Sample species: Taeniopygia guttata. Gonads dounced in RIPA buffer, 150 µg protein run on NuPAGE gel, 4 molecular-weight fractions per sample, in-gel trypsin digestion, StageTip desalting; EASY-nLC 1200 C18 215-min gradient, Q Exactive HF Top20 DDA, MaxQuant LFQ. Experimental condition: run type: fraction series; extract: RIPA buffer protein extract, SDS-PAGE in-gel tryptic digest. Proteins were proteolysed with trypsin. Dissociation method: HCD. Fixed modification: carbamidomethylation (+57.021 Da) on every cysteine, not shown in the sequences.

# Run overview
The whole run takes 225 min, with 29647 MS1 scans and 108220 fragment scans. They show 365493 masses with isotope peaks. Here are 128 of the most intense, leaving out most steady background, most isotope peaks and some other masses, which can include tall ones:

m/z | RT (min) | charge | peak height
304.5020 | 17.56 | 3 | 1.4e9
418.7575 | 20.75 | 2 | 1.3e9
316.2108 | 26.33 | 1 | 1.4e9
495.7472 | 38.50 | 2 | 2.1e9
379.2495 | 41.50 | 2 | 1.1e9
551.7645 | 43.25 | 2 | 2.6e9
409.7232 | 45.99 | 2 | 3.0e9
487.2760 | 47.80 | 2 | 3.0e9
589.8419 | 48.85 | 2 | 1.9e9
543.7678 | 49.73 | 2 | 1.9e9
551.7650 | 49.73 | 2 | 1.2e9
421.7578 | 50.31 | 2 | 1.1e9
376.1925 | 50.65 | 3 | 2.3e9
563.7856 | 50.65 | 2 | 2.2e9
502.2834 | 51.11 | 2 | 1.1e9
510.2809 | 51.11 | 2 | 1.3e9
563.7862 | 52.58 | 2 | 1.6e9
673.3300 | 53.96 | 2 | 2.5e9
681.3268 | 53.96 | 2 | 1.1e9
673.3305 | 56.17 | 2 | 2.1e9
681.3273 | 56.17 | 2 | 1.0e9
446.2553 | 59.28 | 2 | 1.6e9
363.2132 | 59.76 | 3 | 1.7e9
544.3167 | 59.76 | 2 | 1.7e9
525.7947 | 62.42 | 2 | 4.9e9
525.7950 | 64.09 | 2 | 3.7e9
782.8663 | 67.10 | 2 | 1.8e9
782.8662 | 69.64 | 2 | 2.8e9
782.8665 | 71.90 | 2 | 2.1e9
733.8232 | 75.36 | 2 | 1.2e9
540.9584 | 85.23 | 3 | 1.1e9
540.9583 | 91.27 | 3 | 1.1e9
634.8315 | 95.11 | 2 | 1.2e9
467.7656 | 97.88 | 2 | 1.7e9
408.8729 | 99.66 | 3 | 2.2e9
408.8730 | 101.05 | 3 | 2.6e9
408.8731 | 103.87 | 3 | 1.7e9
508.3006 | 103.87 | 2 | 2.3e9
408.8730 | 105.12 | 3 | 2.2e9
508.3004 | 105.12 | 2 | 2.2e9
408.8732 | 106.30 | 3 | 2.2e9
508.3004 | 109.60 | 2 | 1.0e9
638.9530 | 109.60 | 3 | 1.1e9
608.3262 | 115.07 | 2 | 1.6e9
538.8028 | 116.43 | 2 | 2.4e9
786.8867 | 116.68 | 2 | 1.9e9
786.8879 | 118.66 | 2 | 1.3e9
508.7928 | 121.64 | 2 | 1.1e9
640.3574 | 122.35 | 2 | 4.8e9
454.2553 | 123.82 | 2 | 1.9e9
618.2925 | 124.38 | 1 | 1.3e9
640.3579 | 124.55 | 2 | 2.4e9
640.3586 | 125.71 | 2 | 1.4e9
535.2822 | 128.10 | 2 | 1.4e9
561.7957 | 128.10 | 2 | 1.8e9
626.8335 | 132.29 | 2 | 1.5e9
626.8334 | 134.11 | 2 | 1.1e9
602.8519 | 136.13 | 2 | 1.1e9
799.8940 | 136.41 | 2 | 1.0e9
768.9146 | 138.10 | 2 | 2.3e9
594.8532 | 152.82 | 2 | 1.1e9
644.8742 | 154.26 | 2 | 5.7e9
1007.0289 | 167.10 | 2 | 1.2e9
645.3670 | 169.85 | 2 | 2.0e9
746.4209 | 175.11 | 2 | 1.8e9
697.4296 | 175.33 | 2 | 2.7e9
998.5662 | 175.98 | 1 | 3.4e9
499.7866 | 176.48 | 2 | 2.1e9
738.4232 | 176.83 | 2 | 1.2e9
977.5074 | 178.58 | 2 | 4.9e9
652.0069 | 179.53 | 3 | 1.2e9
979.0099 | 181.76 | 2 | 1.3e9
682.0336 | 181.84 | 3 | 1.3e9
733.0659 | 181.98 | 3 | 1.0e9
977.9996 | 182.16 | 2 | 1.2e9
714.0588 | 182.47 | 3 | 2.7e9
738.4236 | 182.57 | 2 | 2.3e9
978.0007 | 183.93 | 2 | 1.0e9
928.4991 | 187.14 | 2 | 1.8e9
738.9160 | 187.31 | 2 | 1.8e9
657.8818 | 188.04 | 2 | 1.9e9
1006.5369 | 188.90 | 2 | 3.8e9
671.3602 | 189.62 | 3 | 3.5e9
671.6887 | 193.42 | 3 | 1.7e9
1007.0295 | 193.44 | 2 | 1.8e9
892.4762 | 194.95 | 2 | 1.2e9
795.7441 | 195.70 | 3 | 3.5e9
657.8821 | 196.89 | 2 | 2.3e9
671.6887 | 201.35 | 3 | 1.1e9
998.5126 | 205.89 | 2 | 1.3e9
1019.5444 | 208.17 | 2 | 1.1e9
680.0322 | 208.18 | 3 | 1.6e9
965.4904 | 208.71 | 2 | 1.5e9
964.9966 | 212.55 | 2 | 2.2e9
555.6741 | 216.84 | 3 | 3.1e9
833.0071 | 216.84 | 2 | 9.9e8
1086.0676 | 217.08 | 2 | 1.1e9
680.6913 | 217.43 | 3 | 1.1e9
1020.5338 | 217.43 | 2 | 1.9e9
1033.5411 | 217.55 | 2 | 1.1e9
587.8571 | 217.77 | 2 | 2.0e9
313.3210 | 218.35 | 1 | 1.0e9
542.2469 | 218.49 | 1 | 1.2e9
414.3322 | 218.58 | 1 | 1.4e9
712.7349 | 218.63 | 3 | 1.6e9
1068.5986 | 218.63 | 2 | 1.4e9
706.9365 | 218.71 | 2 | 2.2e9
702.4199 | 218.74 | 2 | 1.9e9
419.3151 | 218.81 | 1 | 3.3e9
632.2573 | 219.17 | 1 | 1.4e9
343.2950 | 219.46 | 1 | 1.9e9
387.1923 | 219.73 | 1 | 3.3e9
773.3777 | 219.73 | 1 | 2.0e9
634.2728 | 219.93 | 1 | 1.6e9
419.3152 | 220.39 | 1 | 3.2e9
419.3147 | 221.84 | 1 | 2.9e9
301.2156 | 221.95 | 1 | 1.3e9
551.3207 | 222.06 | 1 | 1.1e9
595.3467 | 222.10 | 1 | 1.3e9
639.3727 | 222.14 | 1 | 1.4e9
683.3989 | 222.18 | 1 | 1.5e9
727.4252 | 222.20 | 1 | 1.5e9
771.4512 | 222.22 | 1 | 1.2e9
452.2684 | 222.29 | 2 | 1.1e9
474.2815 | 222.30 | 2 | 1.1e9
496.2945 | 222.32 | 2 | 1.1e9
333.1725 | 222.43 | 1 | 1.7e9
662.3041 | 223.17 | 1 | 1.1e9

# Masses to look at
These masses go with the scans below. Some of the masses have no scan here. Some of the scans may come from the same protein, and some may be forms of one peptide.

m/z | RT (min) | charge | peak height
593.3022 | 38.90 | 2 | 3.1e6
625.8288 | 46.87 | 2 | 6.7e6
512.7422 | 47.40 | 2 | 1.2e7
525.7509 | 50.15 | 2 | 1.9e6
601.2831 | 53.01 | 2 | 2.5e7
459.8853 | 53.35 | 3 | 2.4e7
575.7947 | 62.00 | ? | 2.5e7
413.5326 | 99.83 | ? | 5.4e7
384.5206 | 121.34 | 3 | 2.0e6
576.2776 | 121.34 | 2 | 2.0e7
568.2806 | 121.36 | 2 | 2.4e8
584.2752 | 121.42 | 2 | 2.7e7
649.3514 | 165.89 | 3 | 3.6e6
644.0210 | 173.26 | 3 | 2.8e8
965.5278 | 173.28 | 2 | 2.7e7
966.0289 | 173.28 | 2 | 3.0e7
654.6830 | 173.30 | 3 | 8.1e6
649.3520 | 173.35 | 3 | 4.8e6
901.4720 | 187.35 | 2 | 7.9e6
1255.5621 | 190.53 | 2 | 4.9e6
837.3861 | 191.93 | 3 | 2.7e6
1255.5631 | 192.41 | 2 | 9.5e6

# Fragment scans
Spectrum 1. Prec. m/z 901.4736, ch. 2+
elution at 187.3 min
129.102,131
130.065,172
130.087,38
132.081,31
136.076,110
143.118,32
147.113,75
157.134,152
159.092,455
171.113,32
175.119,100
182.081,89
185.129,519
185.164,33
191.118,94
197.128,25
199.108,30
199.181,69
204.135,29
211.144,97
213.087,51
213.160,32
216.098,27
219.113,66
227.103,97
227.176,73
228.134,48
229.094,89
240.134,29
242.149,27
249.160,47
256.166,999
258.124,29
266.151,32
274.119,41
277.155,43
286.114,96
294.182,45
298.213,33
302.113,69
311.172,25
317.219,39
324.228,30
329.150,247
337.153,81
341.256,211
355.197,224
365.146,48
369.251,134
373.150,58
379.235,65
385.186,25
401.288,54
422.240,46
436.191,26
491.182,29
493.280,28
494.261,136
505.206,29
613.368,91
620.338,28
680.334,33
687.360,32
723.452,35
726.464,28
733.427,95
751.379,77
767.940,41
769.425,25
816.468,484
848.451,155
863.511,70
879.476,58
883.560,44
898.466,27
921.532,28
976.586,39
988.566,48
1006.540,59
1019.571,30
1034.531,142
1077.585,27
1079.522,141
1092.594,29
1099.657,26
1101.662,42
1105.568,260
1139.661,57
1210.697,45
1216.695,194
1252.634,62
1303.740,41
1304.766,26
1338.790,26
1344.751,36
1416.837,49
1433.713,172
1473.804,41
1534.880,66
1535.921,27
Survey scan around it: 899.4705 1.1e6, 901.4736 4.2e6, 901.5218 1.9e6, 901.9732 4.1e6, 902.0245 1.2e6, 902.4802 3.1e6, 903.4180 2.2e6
Putative peptide: LAALPEKPPAIDWAFY
Confidence: confident, 99%
Fragment assignments: 136.076 = Imm-Y, 157.134 = a2, 159.092 = Imm-W, 182.081 = y1, 185.129 = b2, 256.166 = b3, 266.151 = internal-PPA, 329.150 = y2, 341.256 = a4, 355.197 = internal-PEK, 369.251 = b4, 373.150 = internal-DWA, 379.235 = internal-PPAI, 494.261 = internal-PPAID, 620.338 = internal-PEKPPA, 1079.522 = y9, 1101.662 = b11, 1216.695 = b12, 1433.713 = y12, 1473.804 = b14

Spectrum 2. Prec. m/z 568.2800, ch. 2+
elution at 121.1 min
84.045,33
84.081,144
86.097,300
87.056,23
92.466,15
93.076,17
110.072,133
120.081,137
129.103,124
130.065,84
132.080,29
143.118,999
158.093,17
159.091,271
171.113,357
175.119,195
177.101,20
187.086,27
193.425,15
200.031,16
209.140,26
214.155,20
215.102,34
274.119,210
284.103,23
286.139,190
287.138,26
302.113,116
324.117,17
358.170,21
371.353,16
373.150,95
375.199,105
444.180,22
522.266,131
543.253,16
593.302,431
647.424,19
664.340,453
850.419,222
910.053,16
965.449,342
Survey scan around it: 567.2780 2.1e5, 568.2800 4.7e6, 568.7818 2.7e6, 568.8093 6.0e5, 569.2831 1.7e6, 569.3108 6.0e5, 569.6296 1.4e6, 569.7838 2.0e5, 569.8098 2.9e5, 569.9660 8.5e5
Putative peptide: AVDWAAFAER
Confidence: confident, 99%
Fragment assignments: 84.045 = Imm-E-H2O, 120.081 = Imm-F, 143.118 = a2, 158.093 = y1-NH3, 159.091 = Imm-W, 171.113 = b2, 175.119 = y1, 215.102 = internal-VD, 274.119 = internal-DW-CO, 286.139 = b3, 287.138 = y2-NH3, 302.113 = internal-DW, 358.170 = y3-NH3, 373.150 = internal-DWA, 375.199 = y3, 522.266 = y4, 543.253 = b5, 593.302 = y5, 664.340 = y6, 850.419 = y7, 965.449 = y8

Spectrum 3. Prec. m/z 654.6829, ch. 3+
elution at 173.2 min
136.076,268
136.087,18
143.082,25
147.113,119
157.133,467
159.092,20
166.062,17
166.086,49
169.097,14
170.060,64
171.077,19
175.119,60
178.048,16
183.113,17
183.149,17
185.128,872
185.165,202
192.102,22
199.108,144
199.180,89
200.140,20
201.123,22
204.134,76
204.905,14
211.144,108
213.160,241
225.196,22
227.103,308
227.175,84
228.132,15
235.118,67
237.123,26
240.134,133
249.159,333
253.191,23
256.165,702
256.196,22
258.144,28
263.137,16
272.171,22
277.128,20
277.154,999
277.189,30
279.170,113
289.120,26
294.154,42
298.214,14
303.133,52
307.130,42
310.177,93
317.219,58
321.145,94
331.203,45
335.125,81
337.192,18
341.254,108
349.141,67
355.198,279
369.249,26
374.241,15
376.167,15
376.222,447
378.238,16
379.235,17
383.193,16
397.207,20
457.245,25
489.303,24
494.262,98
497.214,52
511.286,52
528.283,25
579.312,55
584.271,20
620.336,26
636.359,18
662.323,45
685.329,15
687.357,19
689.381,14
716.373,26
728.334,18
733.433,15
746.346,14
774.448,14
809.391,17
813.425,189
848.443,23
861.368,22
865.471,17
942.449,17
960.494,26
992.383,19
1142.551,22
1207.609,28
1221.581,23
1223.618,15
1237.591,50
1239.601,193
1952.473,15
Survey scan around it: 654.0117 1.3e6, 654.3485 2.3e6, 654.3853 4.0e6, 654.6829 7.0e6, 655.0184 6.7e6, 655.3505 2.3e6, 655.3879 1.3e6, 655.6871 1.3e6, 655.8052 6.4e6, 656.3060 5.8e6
Against scan 1, the neutral mass is about 160.09 Da heavier. Recurring here: scan 1's b2, b3 and b4. Moved by the same mass: that scan's y9 to 1239.601 (y10 here).
Putative peptide: LAALPEKPPAIDW(diox)AFYK
Confidence: probable, 90%
Fragment assignments: 136.076 = Imm-Y, 147.113 = y1, 157.133 = a2, 159.092 = Imm-W, 185.128 = b2, 256.165 = b3, 310.177 = y2, 341.254 = a4, 355.198 = internal-PEK, 369.249 = b4, 379.235 = internal-PPAI, 397.207 = internal-PAID, 457.245 = y3, 494.262 = internal-PPAID, 528.283 = y4, 620.336 = internal-PEKPPA, 746.346 = y5, 861.368 = y6, 1142.551 = y9, 1221.581 = y10-H2O, 1239.601 = y10

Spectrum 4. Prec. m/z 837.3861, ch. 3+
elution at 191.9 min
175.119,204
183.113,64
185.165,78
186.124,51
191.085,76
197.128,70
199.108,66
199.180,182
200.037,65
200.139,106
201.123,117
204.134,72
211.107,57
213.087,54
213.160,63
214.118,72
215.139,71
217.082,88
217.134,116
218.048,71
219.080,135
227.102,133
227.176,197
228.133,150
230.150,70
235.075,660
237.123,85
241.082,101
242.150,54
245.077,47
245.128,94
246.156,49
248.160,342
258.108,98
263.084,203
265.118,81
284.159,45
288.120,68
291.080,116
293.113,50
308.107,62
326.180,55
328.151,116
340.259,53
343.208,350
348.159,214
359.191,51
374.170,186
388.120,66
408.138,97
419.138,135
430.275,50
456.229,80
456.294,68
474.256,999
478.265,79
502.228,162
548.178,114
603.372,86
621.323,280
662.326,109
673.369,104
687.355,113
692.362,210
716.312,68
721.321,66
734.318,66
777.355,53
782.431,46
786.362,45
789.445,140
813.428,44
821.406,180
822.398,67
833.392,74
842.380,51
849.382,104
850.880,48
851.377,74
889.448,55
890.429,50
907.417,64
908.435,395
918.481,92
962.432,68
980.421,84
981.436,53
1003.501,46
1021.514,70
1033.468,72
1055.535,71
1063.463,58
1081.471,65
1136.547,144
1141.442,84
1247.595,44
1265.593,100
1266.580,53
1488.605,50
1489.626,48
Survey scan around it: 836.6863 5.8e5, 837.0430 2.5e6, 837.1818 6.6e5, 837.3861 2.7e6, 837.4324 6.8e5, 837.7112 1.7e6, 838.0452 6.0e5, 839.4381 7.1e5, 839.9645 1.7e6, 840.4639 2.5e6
Putative peptide: SM(ox)IPFEQMTYEDLSEAFPETK picked at isotope +1
Confidence: probable, 90%
Fragment assignments: 230.150 = y2-H2O, 235.075 = b2, 248.160 = y2, 284.159 = b3-CH4SO, 288.120 = internal-SEA, 328.151 = internal-PET, 348.159 = b3, 359.191 = y3-H2O, 374.170 = internal-PFE, 408.138 = internal-YED, 474.256 = y4, 502.228 = internal-PFEQ, 621.323 = y5, 692.362 = y6, 721.321 = b6, 734.318 = internal-PFEQMT, 821.406 = y7, 849.382 = b7, 890.429 = y8-H2O, 908.435 = y8, 980.421 = b8, 1003.501 = y9-H2O, 1021.514 = y9, 1063.463 = b9-H2O, 1081.471 = b9, 1136.547 = y10, 1265.593 = y11, 1488.605 = b12

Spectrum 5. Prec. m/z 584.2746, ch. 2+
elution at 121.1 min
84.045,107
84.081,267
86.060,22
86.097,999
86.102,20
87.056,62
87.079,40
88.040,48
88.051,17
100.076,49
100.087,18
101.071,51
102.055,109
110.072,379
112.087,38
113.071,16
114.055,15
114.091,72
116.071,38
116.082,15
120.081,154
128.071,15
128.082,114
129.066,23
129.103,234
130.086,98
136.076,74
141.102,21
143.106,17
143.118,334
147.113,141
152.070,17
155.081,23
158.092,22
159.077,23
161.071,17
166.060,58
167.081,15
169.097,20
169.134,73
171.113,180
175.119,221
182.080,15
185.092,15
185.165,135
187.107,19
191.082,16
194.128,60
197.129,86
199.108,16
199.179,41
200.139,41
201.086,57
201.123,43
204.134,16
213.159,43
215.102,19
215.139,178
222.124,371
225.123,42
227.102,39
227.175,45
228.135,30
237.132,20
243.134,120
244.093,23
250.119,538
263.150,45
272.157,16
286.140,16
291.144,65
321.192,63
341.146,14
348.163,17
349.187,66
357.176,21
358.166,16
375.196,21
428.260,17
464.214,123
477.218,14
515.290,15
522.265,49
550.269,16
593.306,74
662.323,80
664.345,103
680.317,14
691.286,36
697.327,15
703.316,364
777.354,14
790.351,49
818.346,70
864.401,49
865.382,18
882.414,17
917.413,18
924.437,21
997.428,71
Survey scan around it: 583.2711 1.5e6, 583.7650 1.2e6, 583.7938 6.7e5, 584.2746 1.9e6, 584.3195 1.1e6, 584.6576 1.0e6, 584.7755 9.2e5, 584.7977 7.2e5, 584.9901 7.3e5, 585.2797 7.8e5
Relative to scan 2, the neutral mass is about 31.99 Da heavier. Shared peaks include that scan's b2, b3, y1, y3, y4, y5 and y6. Shifted by that mass: scan 2's y7 to 882.414, y8 to 997.428.
Putative peptide: AVDW(diox)AAFAER
Confidence: likely, 75%
Could also be: other - unlikely, 25%
Fragment assignments: 84.045 = Imm-E-H2O, 88.040 = Imm-D, 102.055 = Imm-E, 112.087 = Imm-R-NH3, 120.081 = Imm-F, 143.118 = a2, 158.092 = y1-NH3, 171.113 = b2, 175.119 = y1, 286.140 = b3, 358.166 = y3-NH3, 375.196 = y3, 522.265 = y4, 593.306 = y5, 664.345 = y6, 864.401 = b8, 865.382 = y7-NH3, 882.414 = y7, 997.428 = y8

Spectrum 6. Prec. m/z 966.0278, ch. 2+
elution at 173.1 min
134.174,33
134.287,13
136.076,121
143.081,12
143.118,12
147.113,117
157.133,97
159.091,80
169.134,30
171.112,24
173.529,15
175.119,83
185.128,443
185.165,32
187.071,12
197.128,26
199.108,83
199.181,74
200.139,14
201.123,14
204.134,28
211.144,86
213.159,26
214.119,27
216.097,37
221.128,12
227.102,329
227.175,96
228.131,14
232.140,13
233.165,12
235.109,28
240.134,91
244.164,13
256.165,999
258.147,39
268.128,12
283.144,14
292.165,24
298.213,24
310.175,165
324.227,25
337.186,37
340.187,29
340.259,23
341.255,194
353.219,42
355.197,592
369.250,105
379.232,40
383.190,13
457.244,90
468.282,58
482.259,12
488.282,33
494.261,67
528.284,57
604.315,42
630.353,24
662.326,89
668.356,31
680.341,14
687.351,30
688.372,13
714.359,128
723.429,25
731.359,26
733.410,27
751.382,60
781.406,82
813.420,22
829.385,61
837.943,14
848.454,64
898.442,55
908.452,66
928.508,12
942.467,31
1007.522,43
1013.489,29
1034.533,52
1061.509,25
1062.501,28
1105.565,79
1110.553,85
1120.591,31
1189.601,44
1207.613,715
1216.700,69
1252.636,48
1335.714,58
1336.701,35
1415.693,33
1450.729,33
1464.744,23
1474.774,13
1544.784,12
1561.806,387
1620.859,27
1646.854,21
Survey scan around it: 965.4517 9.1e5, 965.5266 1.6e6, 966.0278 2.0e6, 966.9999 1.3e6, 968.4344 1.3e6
Putative peptide: LAALPEKPPAIDWAFYK picked at isotope +1
Confidence: confident, 99%
Fragment assignments: 136.076 = Imm-Y, 143.081 = internal-AA, 147.113 = y1, 157.133 = a2, 159.091 = Imm-W, 185.128 = b2, 199.108 = internal-PE-CO, 211.144 = internal-LP, 227.102 = internal-PE, 240.134 = internal-EK-H2O, 256.165 = b3, 258.147 = internal-EK, 292.165 = y2-H2O, 310.175 = y2, 337.186 = internal-PEK-H2O, 340.187 = internal-LPE, 341.255 = a4, 353.219 = internal-AALP, 355.197 = internal-PEK, 369.250 = b4, 379.232 = internal-PPAI, 457.244 = y3, 468.282 = internal-LPEK, 494.261 = internal-PPAID, 528.284 = y4, 604.315 = y10++, 668.356 = y11++, 680.341 = internal-PPAIDW, 714.359 = y5, 723.429 = b7, 781.406 = y13++, 829.385 = y6, 837.943 = y14++, 942.467 = y7, 1013.489 = y8, 1110.553 = y9, 1189.601 = y10-H2O, 1207.613 = y10, 1216.700 = b12, 1335.714 = y11, 1464.744 = y12, 1544.784 = y13-NH3, 1561.806 = y13, 1620.859 = b15

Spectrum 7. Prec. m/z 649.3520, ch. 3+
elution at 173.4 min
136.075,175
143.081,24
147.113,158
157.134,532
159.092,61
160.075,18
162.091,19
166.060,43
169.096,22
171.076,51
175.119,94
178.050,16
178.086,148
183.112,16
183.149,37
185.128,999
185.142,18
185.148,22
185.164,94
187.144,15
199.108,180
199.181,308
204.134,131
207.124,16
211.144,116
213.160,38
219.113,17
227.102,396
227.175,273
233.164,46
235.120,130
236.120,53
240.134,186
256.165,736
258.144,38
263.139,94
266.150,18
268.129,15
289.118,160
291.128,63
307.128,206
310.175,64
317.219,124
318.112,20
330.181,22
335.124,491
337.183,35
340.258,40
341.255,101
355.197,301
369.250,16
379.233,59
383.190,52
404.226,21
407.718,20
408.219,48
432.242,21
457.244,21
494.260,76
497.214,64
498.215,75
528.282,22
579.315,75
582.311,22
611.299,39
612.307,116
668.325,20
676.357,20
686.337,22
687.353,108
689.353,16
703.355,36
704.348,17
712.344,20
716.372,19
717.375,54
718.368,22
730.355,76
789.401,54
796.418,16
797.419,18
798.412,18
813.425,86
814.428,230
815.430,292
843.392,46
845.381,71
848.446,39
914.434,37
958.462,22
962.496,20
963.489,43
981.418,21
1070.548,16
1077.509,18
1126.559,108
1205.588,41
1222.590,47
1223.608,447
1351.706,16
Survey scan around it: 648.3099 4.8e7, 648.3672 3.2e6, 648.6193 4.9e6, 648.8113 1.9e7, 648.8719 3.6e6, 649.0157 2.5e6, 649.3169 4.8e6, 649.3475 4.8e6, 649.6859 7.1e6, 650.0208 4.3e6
Against scan 3, the neutral mass is about 15.99 Da lighter. Recurring here: that scan's b2, b3, b4, y1, y2, y3 and y4. Moved by the same mass: scan 3's y5 to 730.355, y6 to 845.381, y9 to 1126.559, y10 to 1223.608.
Putative peptide: LAALPEKPPAIDW(ox)AFYK
Confidence: probable, 90%
Fragment assignments: 136.075 = Imm-Y, 147.113 = y1, 157.134 = a2, 159.092 = Imm-W, 185.128 = b2, 256.165 = b3, 266.150 = internal-PPA, 310.175 = y2, 341.255 = a4, 355.197 = internal-PEK, 369.250 = b4, 379.233 = internal-PPAI, 457.244 = y3, 494.260 = internal-PPAID, 528.282 = y4, 612.307 = y10++, 676.357 = y11++, 730.355 = y5, 789.401 = y13++, 845.381 = y6, 958.462 = y7, 1126.559 = y9, 1205.588 = y10-H2O, 1223.608 = y10, 1351.706 = y11

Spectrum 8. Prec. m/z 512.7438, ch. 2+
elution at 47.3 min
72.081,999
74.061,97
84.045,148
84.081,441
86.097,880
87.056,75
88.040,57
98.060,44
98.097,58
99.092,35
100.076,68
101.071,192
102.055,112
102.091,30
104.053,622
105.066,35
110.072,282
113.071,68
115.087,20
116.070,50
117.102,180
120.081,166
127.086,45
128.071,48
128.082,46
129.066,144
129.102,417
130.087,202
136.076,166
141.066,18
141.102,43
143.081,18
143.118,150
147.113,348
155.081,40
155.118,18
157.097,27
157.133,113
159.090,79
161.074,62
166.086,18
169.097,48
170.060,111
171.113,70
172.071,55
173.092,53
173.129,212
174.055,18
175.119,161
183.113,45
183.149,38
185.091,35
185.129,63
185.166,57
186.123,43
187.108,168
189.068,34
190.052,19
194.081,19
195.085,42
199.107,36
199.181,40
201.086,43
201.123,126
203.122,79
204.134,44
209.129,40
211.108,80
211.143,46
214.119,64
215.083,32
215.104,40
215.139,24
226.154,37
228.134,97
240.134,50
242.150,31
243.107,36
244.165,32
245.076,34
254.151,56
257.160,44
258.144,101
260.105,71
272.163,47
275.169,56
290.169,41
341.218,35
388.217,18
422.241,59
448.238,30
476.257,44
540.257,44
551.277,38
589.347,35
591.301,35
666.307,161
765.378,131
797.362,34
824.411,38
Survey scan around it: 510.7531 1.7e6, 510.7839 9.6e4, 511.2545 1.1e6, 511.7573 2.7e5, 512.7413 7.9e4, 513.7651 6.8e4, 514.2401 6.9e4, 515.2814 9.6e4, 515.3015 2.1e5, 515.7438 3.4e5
Putative peptide: AGMVDEFQK
Confidence: confident, 99%
Fragment assignments: 72.081 = Imm-V, 84.045 = Imm-E-H2O, 84.081 = Imm-K-NH3, 88.040 = Imm-D, 101.071 = a2, 102.055 = Imm-E, 104.053 = Imm-M, 120.081 = Imm-F, 129.066 = b2, 129.102 = y1-H2O, 130.087 = y1-NH3, 147.113 = y1, 257.160 = y2-H2O, 258.144 = y2-NH3, 260.105 = b3, 275.169 = y2, 422.241 = y3, 551.277 = y4, 666.307 = y5, 765.378 = y6

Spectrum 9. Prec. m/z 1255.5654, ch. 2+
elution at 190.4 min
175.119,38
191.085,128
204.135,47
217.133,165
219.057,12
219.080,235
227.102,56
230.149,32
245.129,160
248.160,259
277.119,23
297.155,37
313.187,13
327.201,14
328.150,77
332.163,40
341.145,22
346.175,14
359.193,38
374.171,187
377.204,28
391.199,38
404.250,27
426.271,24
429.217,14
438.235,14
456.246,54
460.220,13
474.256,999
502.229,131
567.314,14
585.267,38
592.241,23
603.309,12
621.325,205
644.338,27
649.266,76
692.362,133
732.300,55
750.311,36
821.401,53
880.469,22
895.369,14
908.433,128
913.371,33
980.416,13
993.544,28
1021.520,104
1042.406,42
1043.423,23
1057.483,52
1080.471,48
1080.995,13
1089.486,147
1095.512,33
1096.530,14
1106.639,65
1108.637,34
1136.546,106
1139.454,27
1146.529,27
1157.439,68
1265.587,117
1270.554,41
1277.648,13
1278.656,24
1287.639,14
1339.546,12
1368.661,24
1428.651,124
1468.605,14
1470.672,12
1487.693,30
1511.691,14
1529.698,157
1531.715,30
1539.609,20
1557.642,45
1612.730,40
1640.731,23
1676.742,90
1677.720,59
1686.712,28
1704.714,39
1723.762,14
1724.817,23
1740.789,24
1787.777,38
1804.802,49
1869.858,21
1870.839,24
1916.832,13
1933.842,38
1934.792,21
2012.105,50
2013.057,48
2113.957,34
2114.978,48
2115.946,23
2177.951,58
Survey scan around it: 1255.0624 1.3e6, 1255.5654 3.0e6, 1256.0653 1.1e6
Putative peptide: SMIPFEQM(ox)TYEDLSEAFPETK picked at isotope +1
Confidence: confident, 99%
Fragment assignments: 191.085 = a2, 217.133 = internal-PF-CO, 219.080 = b2, 227.102 = internal-PE, 230.149 = y2-H2O, 245.129 = internal-PF, 248.160 = y2, 277.119 = internal-FE, 328.150 = internal-PET, 332.163 = b3, 359.193 = y3-H2O, 374.171 = internal-PFE, 377.204 = y3, 429.217 = b4, 456.246 = y4-H2O, 474.256 = y4, 502.229 = internal-PFEQ, 603.309 = y5-H2O, 621.325 = y5, 649.266 = internal-PFEQM(ox), 692.362 = y6, 750.311 = internal-PFEQM(ox)T, 821.401 = y7, 908.433 = y8, 980.416 = b8, 1021.520 = y9, 1057.483 = y18-CH4SO++, 1080.471 = y18-H2O++, 1089.486 = y18++, 1136.546 = y10, 1265.587 = y11, 1428.651 = y12, 1511.691 = y13-H2O, 1529.698 = y13, 1612.730 = y14-CH4SO, 1676.742 = y14, 1740.789 = y15-CH4SO, 1787.777 = y15-NH3, 1804.802 = y15, 1933.842 = y16, 2113.957 = y18-CH4SO, 2114.978 = y18-CH4SO iso1, 2177.951 = y18

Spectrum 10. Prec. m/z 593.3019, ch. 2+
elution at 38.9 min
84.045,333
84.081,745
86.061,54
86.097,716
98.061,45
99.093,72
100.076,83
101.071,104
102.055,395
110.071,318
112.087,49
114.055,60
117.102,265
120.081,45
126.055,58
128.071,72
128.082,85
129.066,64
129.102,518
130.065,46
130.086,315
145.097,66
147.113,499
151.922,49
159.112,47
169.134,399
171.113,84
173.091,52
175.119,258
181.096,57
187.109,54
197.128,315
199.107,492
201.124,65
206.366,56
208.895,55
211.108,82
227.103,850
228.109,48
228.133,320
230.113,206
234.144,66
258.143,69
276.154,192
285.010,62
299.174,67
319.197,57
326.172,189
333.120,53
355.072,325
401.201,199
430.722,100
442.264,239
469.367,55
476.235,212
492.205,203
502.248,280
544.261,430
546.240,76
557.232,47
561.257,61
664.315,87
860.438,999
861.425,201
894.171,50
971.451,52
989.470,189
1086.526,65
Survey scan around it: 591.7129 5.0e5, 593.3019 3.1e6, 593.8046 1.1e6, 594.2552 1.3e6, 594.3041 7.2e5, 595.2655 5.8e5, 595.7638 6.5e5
Putative peptide: VPEPVDTQ(deam)TAK
Confidence: probable, 95%
Fragment assignments: 84.045 = Imm-E-H2O, 84.081 = Imm-K-NH3, 102.055 = Imm-E, 129.102 = y1-H2O, 130.086 = y1-NH3, 147.113 = y1, 169.134 = a2, 197.128 = b2, 201.124 = y2-NH3, 319.197 = y3, 326.172 = b3, 430.722 = y8++, 664.315 = y6, 860.438 = y8, 989.470 = y9, 1086.526 = y10

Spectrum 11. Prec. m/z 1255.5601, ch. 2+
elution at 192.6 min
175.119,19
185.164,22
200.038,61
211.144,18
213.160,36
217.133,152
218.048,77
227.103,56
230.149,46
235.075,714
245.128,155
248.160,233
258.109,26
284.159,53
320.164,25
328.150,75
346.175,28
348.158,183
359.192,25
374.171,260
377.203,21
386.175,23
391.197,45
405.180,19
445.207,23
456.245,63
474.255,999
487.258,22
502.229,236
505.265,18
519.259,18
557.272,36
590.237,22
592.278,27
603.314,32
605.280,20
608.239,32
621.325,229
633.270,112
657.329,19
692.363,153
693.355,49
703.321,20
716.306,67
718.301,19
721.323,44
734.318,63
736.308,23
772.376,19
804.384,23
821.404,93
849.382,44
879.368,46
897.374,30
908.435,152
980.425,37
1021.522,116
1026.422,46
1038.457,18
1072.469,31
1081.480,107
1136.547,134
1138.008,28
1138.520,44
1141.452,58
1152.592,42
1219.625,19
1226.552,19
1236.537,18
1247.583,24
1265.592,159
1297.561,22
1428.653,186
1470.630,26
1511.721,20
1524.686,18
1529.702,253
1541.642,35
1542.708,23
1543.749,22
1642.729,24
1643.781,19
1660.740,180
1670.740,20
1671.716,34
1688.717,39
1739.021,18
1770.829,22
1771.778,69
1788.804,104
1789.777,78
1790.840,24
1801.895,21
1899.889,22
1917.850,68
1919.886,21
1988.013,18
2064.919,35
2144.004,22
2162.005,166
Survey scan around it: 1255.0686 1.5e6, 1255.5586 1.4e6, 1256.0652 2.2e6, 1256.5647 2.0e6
Putative peptide: SM(ox)IPFEQMTYEDLSEAFPETK picked at isotope +1
Confidence: confident, 99%
Fragment assignments: 211.144 = internal-IP, 217.133 = internal-PF-CO, 227.103 = internal-PE, 230.149 = y2-H2O, 235.075 = b2, 245.128 = internal-PF, 248.160 = y2, 258.109 = internal-EQ, 284.159 = b3-CH4SO, 320.164 = a3, 328.150 = internal-PET, 348.158 = b3, 359.192 = y3-H2O, 374.171 = internal-PFE, 377.203 = y3, 405.180 = internal-FEQ, 445.207 = b4, 456.245 = y4-H2O, 474.255 = y4, 487.258 = internal-IPFE, 502.229 = internal-PFEQ, 592.278 = b5, 603.314 = y5-H2O, 621.325 = y5, 633.270 = internal-PFEQM, 657.329 = b6-CH4SO, 692.363 = y6, 721.323 = b6, 734.318 = internal-PFEQMT, 804.384 = y7-NH3, 821.404 = y7, 849.382 = b7, 908.435 = y8, 980.425 = b8, 1021.522 = y9, 1136.547 = y10, 1247.583 = y11-H2O, 1265.592 = y11, 1428.653 = y12, 1529.702 = y13, 1642.729 = y14-H2O, 1660.740 = y14, 1688.717 = b14, 1771.778 = y15-NH3, 1788.804 = y15, 1917.850 = y16, 2064.919 = y17

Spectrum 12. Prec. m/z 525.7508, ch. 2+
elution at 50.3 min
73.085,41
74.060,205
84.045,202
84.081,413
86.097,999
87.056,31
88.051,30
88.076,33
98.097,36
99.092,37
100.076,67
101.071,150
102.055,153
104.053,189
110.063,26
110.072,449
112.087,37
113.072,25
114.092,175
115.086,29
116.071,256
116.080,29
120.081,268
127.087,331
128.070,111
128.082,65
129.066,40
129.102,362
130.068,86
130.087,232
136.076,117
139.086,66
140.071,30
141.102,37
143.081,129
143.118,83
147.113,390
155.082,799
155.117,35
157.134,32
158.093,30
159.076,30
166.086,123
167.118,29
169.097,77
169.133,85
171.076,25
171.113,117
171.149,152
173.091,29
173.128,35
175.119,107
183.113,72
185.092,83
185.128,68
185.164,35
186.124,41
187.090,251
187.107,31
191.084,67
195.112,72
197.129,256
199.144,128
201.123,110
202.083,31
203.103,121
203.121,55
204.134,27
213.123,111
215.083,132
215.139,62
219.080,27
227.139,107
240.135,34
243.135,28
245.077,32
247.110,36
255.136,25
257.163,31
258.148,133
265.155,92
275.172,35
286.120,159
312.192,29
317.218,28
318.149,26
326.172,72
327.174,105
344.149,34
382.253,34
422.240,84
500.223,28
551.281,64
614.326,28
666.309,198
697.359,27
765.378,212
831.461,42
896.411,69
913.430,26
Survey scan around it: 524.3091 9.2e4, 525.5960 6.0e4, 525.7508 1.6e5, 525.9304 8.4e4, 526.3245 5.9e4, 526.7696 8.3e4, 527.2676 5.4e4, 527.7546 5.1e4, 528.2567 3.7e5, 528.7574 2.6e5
Against scan 8, this peptide measures about 26.01 Da heavier. Recurring here: that scan's y1, y2, y3, y4, y5 and y6. Moved by the same mass: that scan's b2 to 155.082, b3 to 286.120.
Putative peptide: (+26)-AGMVDEFQK
Confidence: probable, 85%
Could also be: other - unlikely, 15%
Fragment assignments: 84.045 = Imm-E-H2O, 84.081 = Imm-K-NH3, 101.071 = Imm-Q, 102.055 = Imm-E, 104.053 = Imm-M, 120.081 = Imm-F, 127.087 = a2, 129.102 = y1-H2O, 130.087 = y1-NH3, 147.113 = y1, 155.082 = b2, 257.163 = y2-H2O, 258.148 = y2-NH3, 275.172 = y2, 286.120 = b3, 422.240 = y3, 500.223 = b5, 551.281 = y4, 666.309 = y5, 765.378 = y6, 896.411 = y7

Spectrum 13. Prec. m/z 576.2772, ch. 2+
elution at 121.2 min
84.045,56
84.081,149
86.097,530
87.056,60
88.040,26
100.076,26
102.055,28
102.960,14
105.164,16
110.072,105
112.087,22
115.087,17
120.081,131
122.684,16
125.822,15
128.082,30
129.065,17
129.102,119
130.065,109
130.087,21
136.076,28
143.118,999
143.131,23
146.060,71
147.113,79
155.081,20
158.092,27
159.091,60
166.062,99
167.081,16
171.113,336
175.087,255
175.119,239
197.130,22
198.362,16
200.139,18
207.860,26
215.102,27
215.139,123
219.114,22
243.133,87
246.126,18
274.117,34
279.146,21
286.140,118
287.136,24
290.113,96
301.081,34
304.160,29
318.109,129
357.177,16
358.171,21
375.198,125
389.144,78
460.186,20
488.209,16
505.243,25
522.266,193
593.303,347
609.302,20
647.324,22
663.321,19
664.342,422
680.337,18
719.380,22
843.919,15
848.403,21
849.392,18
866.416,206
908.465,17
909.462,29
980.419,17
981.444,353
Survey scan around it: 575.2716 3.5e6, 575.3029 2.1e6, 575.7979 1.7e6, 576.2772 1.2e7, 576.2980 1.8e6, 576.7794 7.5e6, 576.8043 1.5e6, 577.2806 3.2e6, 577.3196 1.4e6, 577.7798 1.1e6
Compared with scan 2, this peptide measures about 15.99 Da heavier. Shared peaks include scan 2's b2, b3, y1, y3, y4, y5 and y6. Moved by the same mass: that scan's y7 to 866.416, y8 to 981.444.
Putative peptide: AVDW(ox)AAFAER
Confidence: probable, 90%
Fragment assignments: 84.045 = Imm-E-H2O, 88.040 = Imm-D, 102.055 = Imm-E, 112.087 = Imm-R-NH3, 120.081 = Imm-F, 143.118 = a2, 158.092 = y1-NH3, 159.091 = Imm-W, 171.113 = b2, 175.119 = y1, 215.102 = internal-VD, 219.114 = internal-AF, 274.117 = internal-W(ox)A, 286.140 = b3, 287.136 = y2-NH3, 290.113 = internal-DW(ox)-CO, 304.160 = y2, 318.109 = internal-DW(ox), 358.171 = y3-NH3, 375.198 = y3, 389.144 = internal-DW(ox)A, 488.209 = b4, 505.243 = y4-NH3, 522.266 = y4, 593.303 = y5, 664.342 = y6, 849.392 = y7-NH3, 866.416 = y7, 981.444 = y8

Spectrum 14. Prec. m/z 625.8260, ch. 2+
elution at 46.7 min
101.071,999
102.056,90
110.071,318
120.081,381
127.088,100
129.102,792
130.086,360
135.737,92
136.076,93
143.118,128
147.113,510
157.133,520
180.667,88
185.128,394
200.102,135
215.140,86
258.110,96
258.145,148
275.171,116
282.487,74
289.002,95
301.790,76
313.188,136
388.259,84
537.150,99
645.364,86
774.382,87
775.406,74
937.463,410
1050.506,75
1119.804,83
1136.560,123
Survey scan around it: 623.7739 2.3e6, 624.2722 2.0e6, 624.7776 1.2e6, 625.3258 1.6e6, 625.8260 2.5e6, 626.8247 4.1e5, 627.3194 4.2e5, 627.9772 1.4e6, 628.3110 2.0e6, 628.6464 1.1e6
Putative peptide: IAQYEQELQK picked at isotope +1
Confidence: confident, 99%
Fragment assignments: 101.071 = Imm-Q, 102.056 = Imm-E, 129.102 = y1-H2O, 130.086 = y1-NH3, 136.076 = Imm-Y, 147.113 = y1, 157.133 = a2, 185.128 = b2, 200.102 = internal-AQ, 258.110 = internal-EQ, 258.145 = y2-NH3, 275.171 = y2, 313.188 = b3, 388.259 = y3, 645.364 = y5, 937.463 = y7, 1136.560 = y9

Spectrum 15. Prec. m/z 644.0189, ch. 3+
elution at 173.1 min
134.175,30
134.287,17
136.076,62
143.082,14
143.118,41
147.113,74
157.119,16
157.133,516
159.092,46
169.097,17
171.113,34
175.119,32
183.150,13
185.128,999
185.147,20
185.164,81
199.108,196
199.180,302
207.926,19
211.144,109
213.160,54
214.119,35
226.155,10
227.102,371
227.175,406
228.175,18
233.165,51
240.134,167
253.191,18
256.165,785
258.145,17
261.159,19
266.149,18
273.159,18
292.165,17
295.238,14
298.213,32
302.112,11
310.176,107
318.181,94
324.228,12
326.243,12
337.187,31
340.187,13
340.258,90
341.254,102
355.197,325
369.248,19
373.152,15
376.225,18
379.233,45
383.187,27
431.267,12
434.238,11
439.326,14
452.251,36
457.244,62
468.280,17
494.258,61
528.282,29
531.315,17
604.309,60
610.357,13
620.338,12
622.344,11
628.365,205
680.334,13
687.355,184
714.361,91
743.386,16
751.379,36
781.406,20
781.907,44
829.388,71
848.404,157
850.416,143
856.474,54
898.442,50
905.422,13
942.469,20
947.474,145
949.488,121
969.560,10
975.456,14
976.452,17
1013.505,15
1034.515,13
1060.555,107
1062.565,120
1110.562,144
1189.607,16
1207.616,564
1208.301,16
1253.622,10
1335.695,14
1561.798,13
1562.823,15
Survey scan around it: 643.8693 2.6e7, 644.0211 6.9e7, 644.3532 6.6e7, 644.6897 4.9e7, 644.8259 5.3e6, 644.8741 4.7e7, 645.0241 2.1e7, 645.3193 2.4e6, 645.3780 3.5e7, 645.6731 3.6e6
Relative to scan 7, the neutral mass is about 16.00 Da lighter. The peaks in common include that scan's b2, b3, b4, y1, y2, y3 and y4. Moved by the same mass: that scan's y5 to 714.361, y6 to 829.388, y7 to 942.469, y9 to 1110.562, y10 to 1207.616.
Putative peptide: LAALPEKPPAIDWAFYK
Confidence: confident, 99%
Fragment assignments: 136.076 = Imm-Y, 143.082 = internal-AA, 147.113 = y1, 157.133 = a2, 159.092 = Imm-W, 169.097 = internal-PA, 183.150 = internal-LP-CO, 185.128 = b2, 199.108 = internal-PE-CO, 211.144 = internal-LP, 226.155 = internal-KP, 227.102 = internal-PE, 240.134 = internal-EK-H2O, 256.165 = b3, 258.145 = internal-EK, 266.149 = internal-PPA, 292.165 = y2-H2O, 302.112 = internal-DW, 310.176 = y2, 337.187 = internal-PEK-H2O, 340.187 = internal-LPE, 341.254 = a4, 355.197 = internal-PEK, 369.248 = b4, 373.152 = internal-DWA, 379.233 = internal-PPAI, 452.251 = internal-PEKP, 457.244 = y3, 468.280 = internal-LPEK, 494.258 = internal-PPAID, 528.282 = y4, 604.309 = y10++, 620.338 = internal-PEKPPA, 714.361 = y5, 781.406 = y13++, 829.388 = y6, 942.469 = y7, 1013.505 = y8, 1110.562 = y9, 1189.607 = y10-H2O, 1207.616 = y10, 1335.695 = y11, 1561.798 = y13
Further peaks fit a co-eluting peptide: LLIVYPWTQR/2 at m/z 644.87, with 175.119 = y1, 227.175 = b2, 340.258 = b3, 439.326 = b4, 687.355 = y5, 850.416 = y6, 949.488 = y7, 1062.565 = y8

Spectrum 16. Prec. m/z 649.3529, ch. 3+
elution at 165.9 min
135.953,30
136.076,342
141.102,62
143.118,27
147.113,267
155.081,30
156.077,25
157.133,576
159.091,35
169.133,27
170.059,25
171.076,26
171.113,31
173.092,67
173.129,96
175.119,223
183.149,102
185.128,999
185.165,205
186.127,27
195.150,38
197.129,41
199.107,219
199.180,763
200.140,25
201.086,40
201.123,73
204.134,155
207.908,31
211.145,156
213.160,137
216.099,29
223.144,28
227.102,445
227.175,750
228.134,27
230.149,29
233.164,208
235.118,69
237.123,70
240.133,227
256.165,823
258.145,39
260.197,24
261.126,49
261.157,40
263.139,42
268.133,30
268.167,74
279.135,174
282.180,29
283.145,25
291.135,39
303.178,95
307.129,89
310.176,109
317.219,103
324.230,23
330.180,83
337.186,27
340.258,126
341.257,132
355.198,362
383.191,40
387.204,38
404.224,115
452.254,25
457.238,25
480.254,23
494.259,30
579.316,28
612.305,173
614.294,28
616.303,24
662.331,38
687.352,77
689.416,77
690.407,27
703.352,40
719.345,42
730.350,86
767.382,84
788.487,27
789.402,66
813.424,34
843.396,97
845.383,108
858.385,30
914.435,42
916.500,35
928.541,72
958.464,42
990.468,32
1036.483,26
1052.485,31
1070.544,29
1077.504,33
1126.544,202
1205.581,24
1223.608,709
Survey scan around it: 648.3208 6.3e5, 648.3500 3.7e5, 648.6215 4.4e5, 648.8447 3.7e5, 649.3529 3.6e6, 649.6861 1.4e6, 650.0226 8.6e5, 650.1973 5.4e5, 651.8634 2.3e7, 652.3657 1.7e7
Same precursor as scan 7, but 7 min earlier. The peaks in common include scan 7's y3, y5, y6, y7, y9, y10, y10++ and y13++.
Putative peptide: LAALPEKPPAIDW(ox)AFYK
Confidence: likely, 70%
Could also be: other - unlikely, 30%
Fragment assignments: 136.076 = Imm-Y, 147.113 = y1, 157.133 = a2, 159.091 = Imm-W, 185.128 = b2, 256.165 = b3, 282.180 = internal-ALP, 310.176 = y2, 337.186 = internal-PEK-H2O, 355.198 = internal-PEK, 457.238 = y3, 494.259 = internal-PPAID, 612.305 = y10++, 730.350 = y5, 789.402 = y13++, 845.383 = y6, 958.464 = y7, 1126.544 = y9, 1223.608 = y10

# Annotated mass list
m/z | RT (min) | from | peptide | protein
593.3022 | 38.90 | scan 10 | VPEPVDTQ(deam)TAK | ATP synthase subunit d, mitochondrial (B5G0V9)
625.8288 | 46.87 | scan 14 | IAQYEQELQK picked at isotope +1 | ATP synthase subunit d, mitochondrial (B5G0V9)
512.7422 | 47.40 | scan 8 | AGMVDEFQK | ATP synthase subunit d, mitochondrial (B5G0V9)
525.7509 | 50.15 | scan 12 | (+26)-AGMVDEFQK | ATP synthase subunit d, mitochondrial (B5G0V9)
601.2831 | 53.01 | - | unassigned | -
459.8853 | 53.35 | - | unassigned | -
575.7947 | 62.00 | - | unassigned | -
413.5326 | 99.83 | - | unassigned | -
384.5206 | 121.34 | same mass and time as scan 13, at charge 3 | AVDW(ox)AAFAER | ATP synthase subunit d, mitochondrial (B5G0V9)
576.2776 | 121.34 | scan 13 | AVDW(ox)AAFAER | ATP synthase subunit d, mitochondrial (B5G0V9)
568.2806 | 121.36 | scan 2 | AVDWAAFAER | ATP synthase subunit d, mitochondrial (B5G0V9)
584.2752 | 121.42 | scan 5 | AVDW(diox)AAFAER (uncertain) | ATP synthase subunit d, mitochondrial (B5G0V9), if the peptide is right
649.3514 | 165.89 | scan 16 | LAALPEKPPAIDW(ox)AFYK (uncertain) | ATP synthase subunit d, mitochondrial (B5G0V9), if the peptide is right
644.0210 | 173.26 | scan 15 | LAALPEKPPAIDWAFYK | ATP synthase subunit d, mitochondrial (B5G0V9)
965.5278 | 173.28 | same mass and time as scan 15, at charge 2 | LAALPEKPPAIDWAFYK | ATP synthase subunit d, mitochondrial (B5G0V9)
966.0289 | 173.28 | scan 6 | LAALPEKPPAIDWAFYK picked at isotope +1 | ATP synthase subunit d, mitochondrial (B5G0V9)
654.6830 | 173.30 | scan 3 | LAALPEKPPAIDW(diox)AFYK | ATP synthase subunit d, mitochondrial (B5G0V9)
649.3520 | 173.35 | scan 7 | LAALPEKPPAIDW(ox)AFYK | ATP synthase subunit d, mitochondrial (B5G0V9)
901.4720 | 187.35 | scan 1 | LAALPEKPPAIDWAFY | ATP synthase subunit d, mitochondrial (B5G0V9)
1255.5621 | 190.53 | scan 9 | SMIPFEQM(ox)TYEDLSEAFPETK picked at isotope +1 | ATP synthase subunit d, mitochondrial (B5G0V9)
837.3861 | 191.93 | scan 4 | SM(ox)IPFEQMTYEDLSEAFPETK picked at isotope +1 | ATP synthase subunit d, mitochondrial (B5G0V9)
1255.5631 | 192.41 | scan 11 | SM(ox)IPFEQMTYEDLSEAFPETK picked at isotope +1 | ATP synthase subunit d, mitochondrial (B5G0V9)

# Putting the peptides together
- Scans 1, 2, 3, 4, 6, 7, 8, 9, 10, 11, 12, 13, 14 and 15: 7 peptides of ATP synthase subunit d, mitochondrial (B5G0V9). These scans cover residues 10-19, 42-58, 64-72, 79-89, 112-121 and 124-144 of its 161 residues. Scans 5 and 16 may belong here too.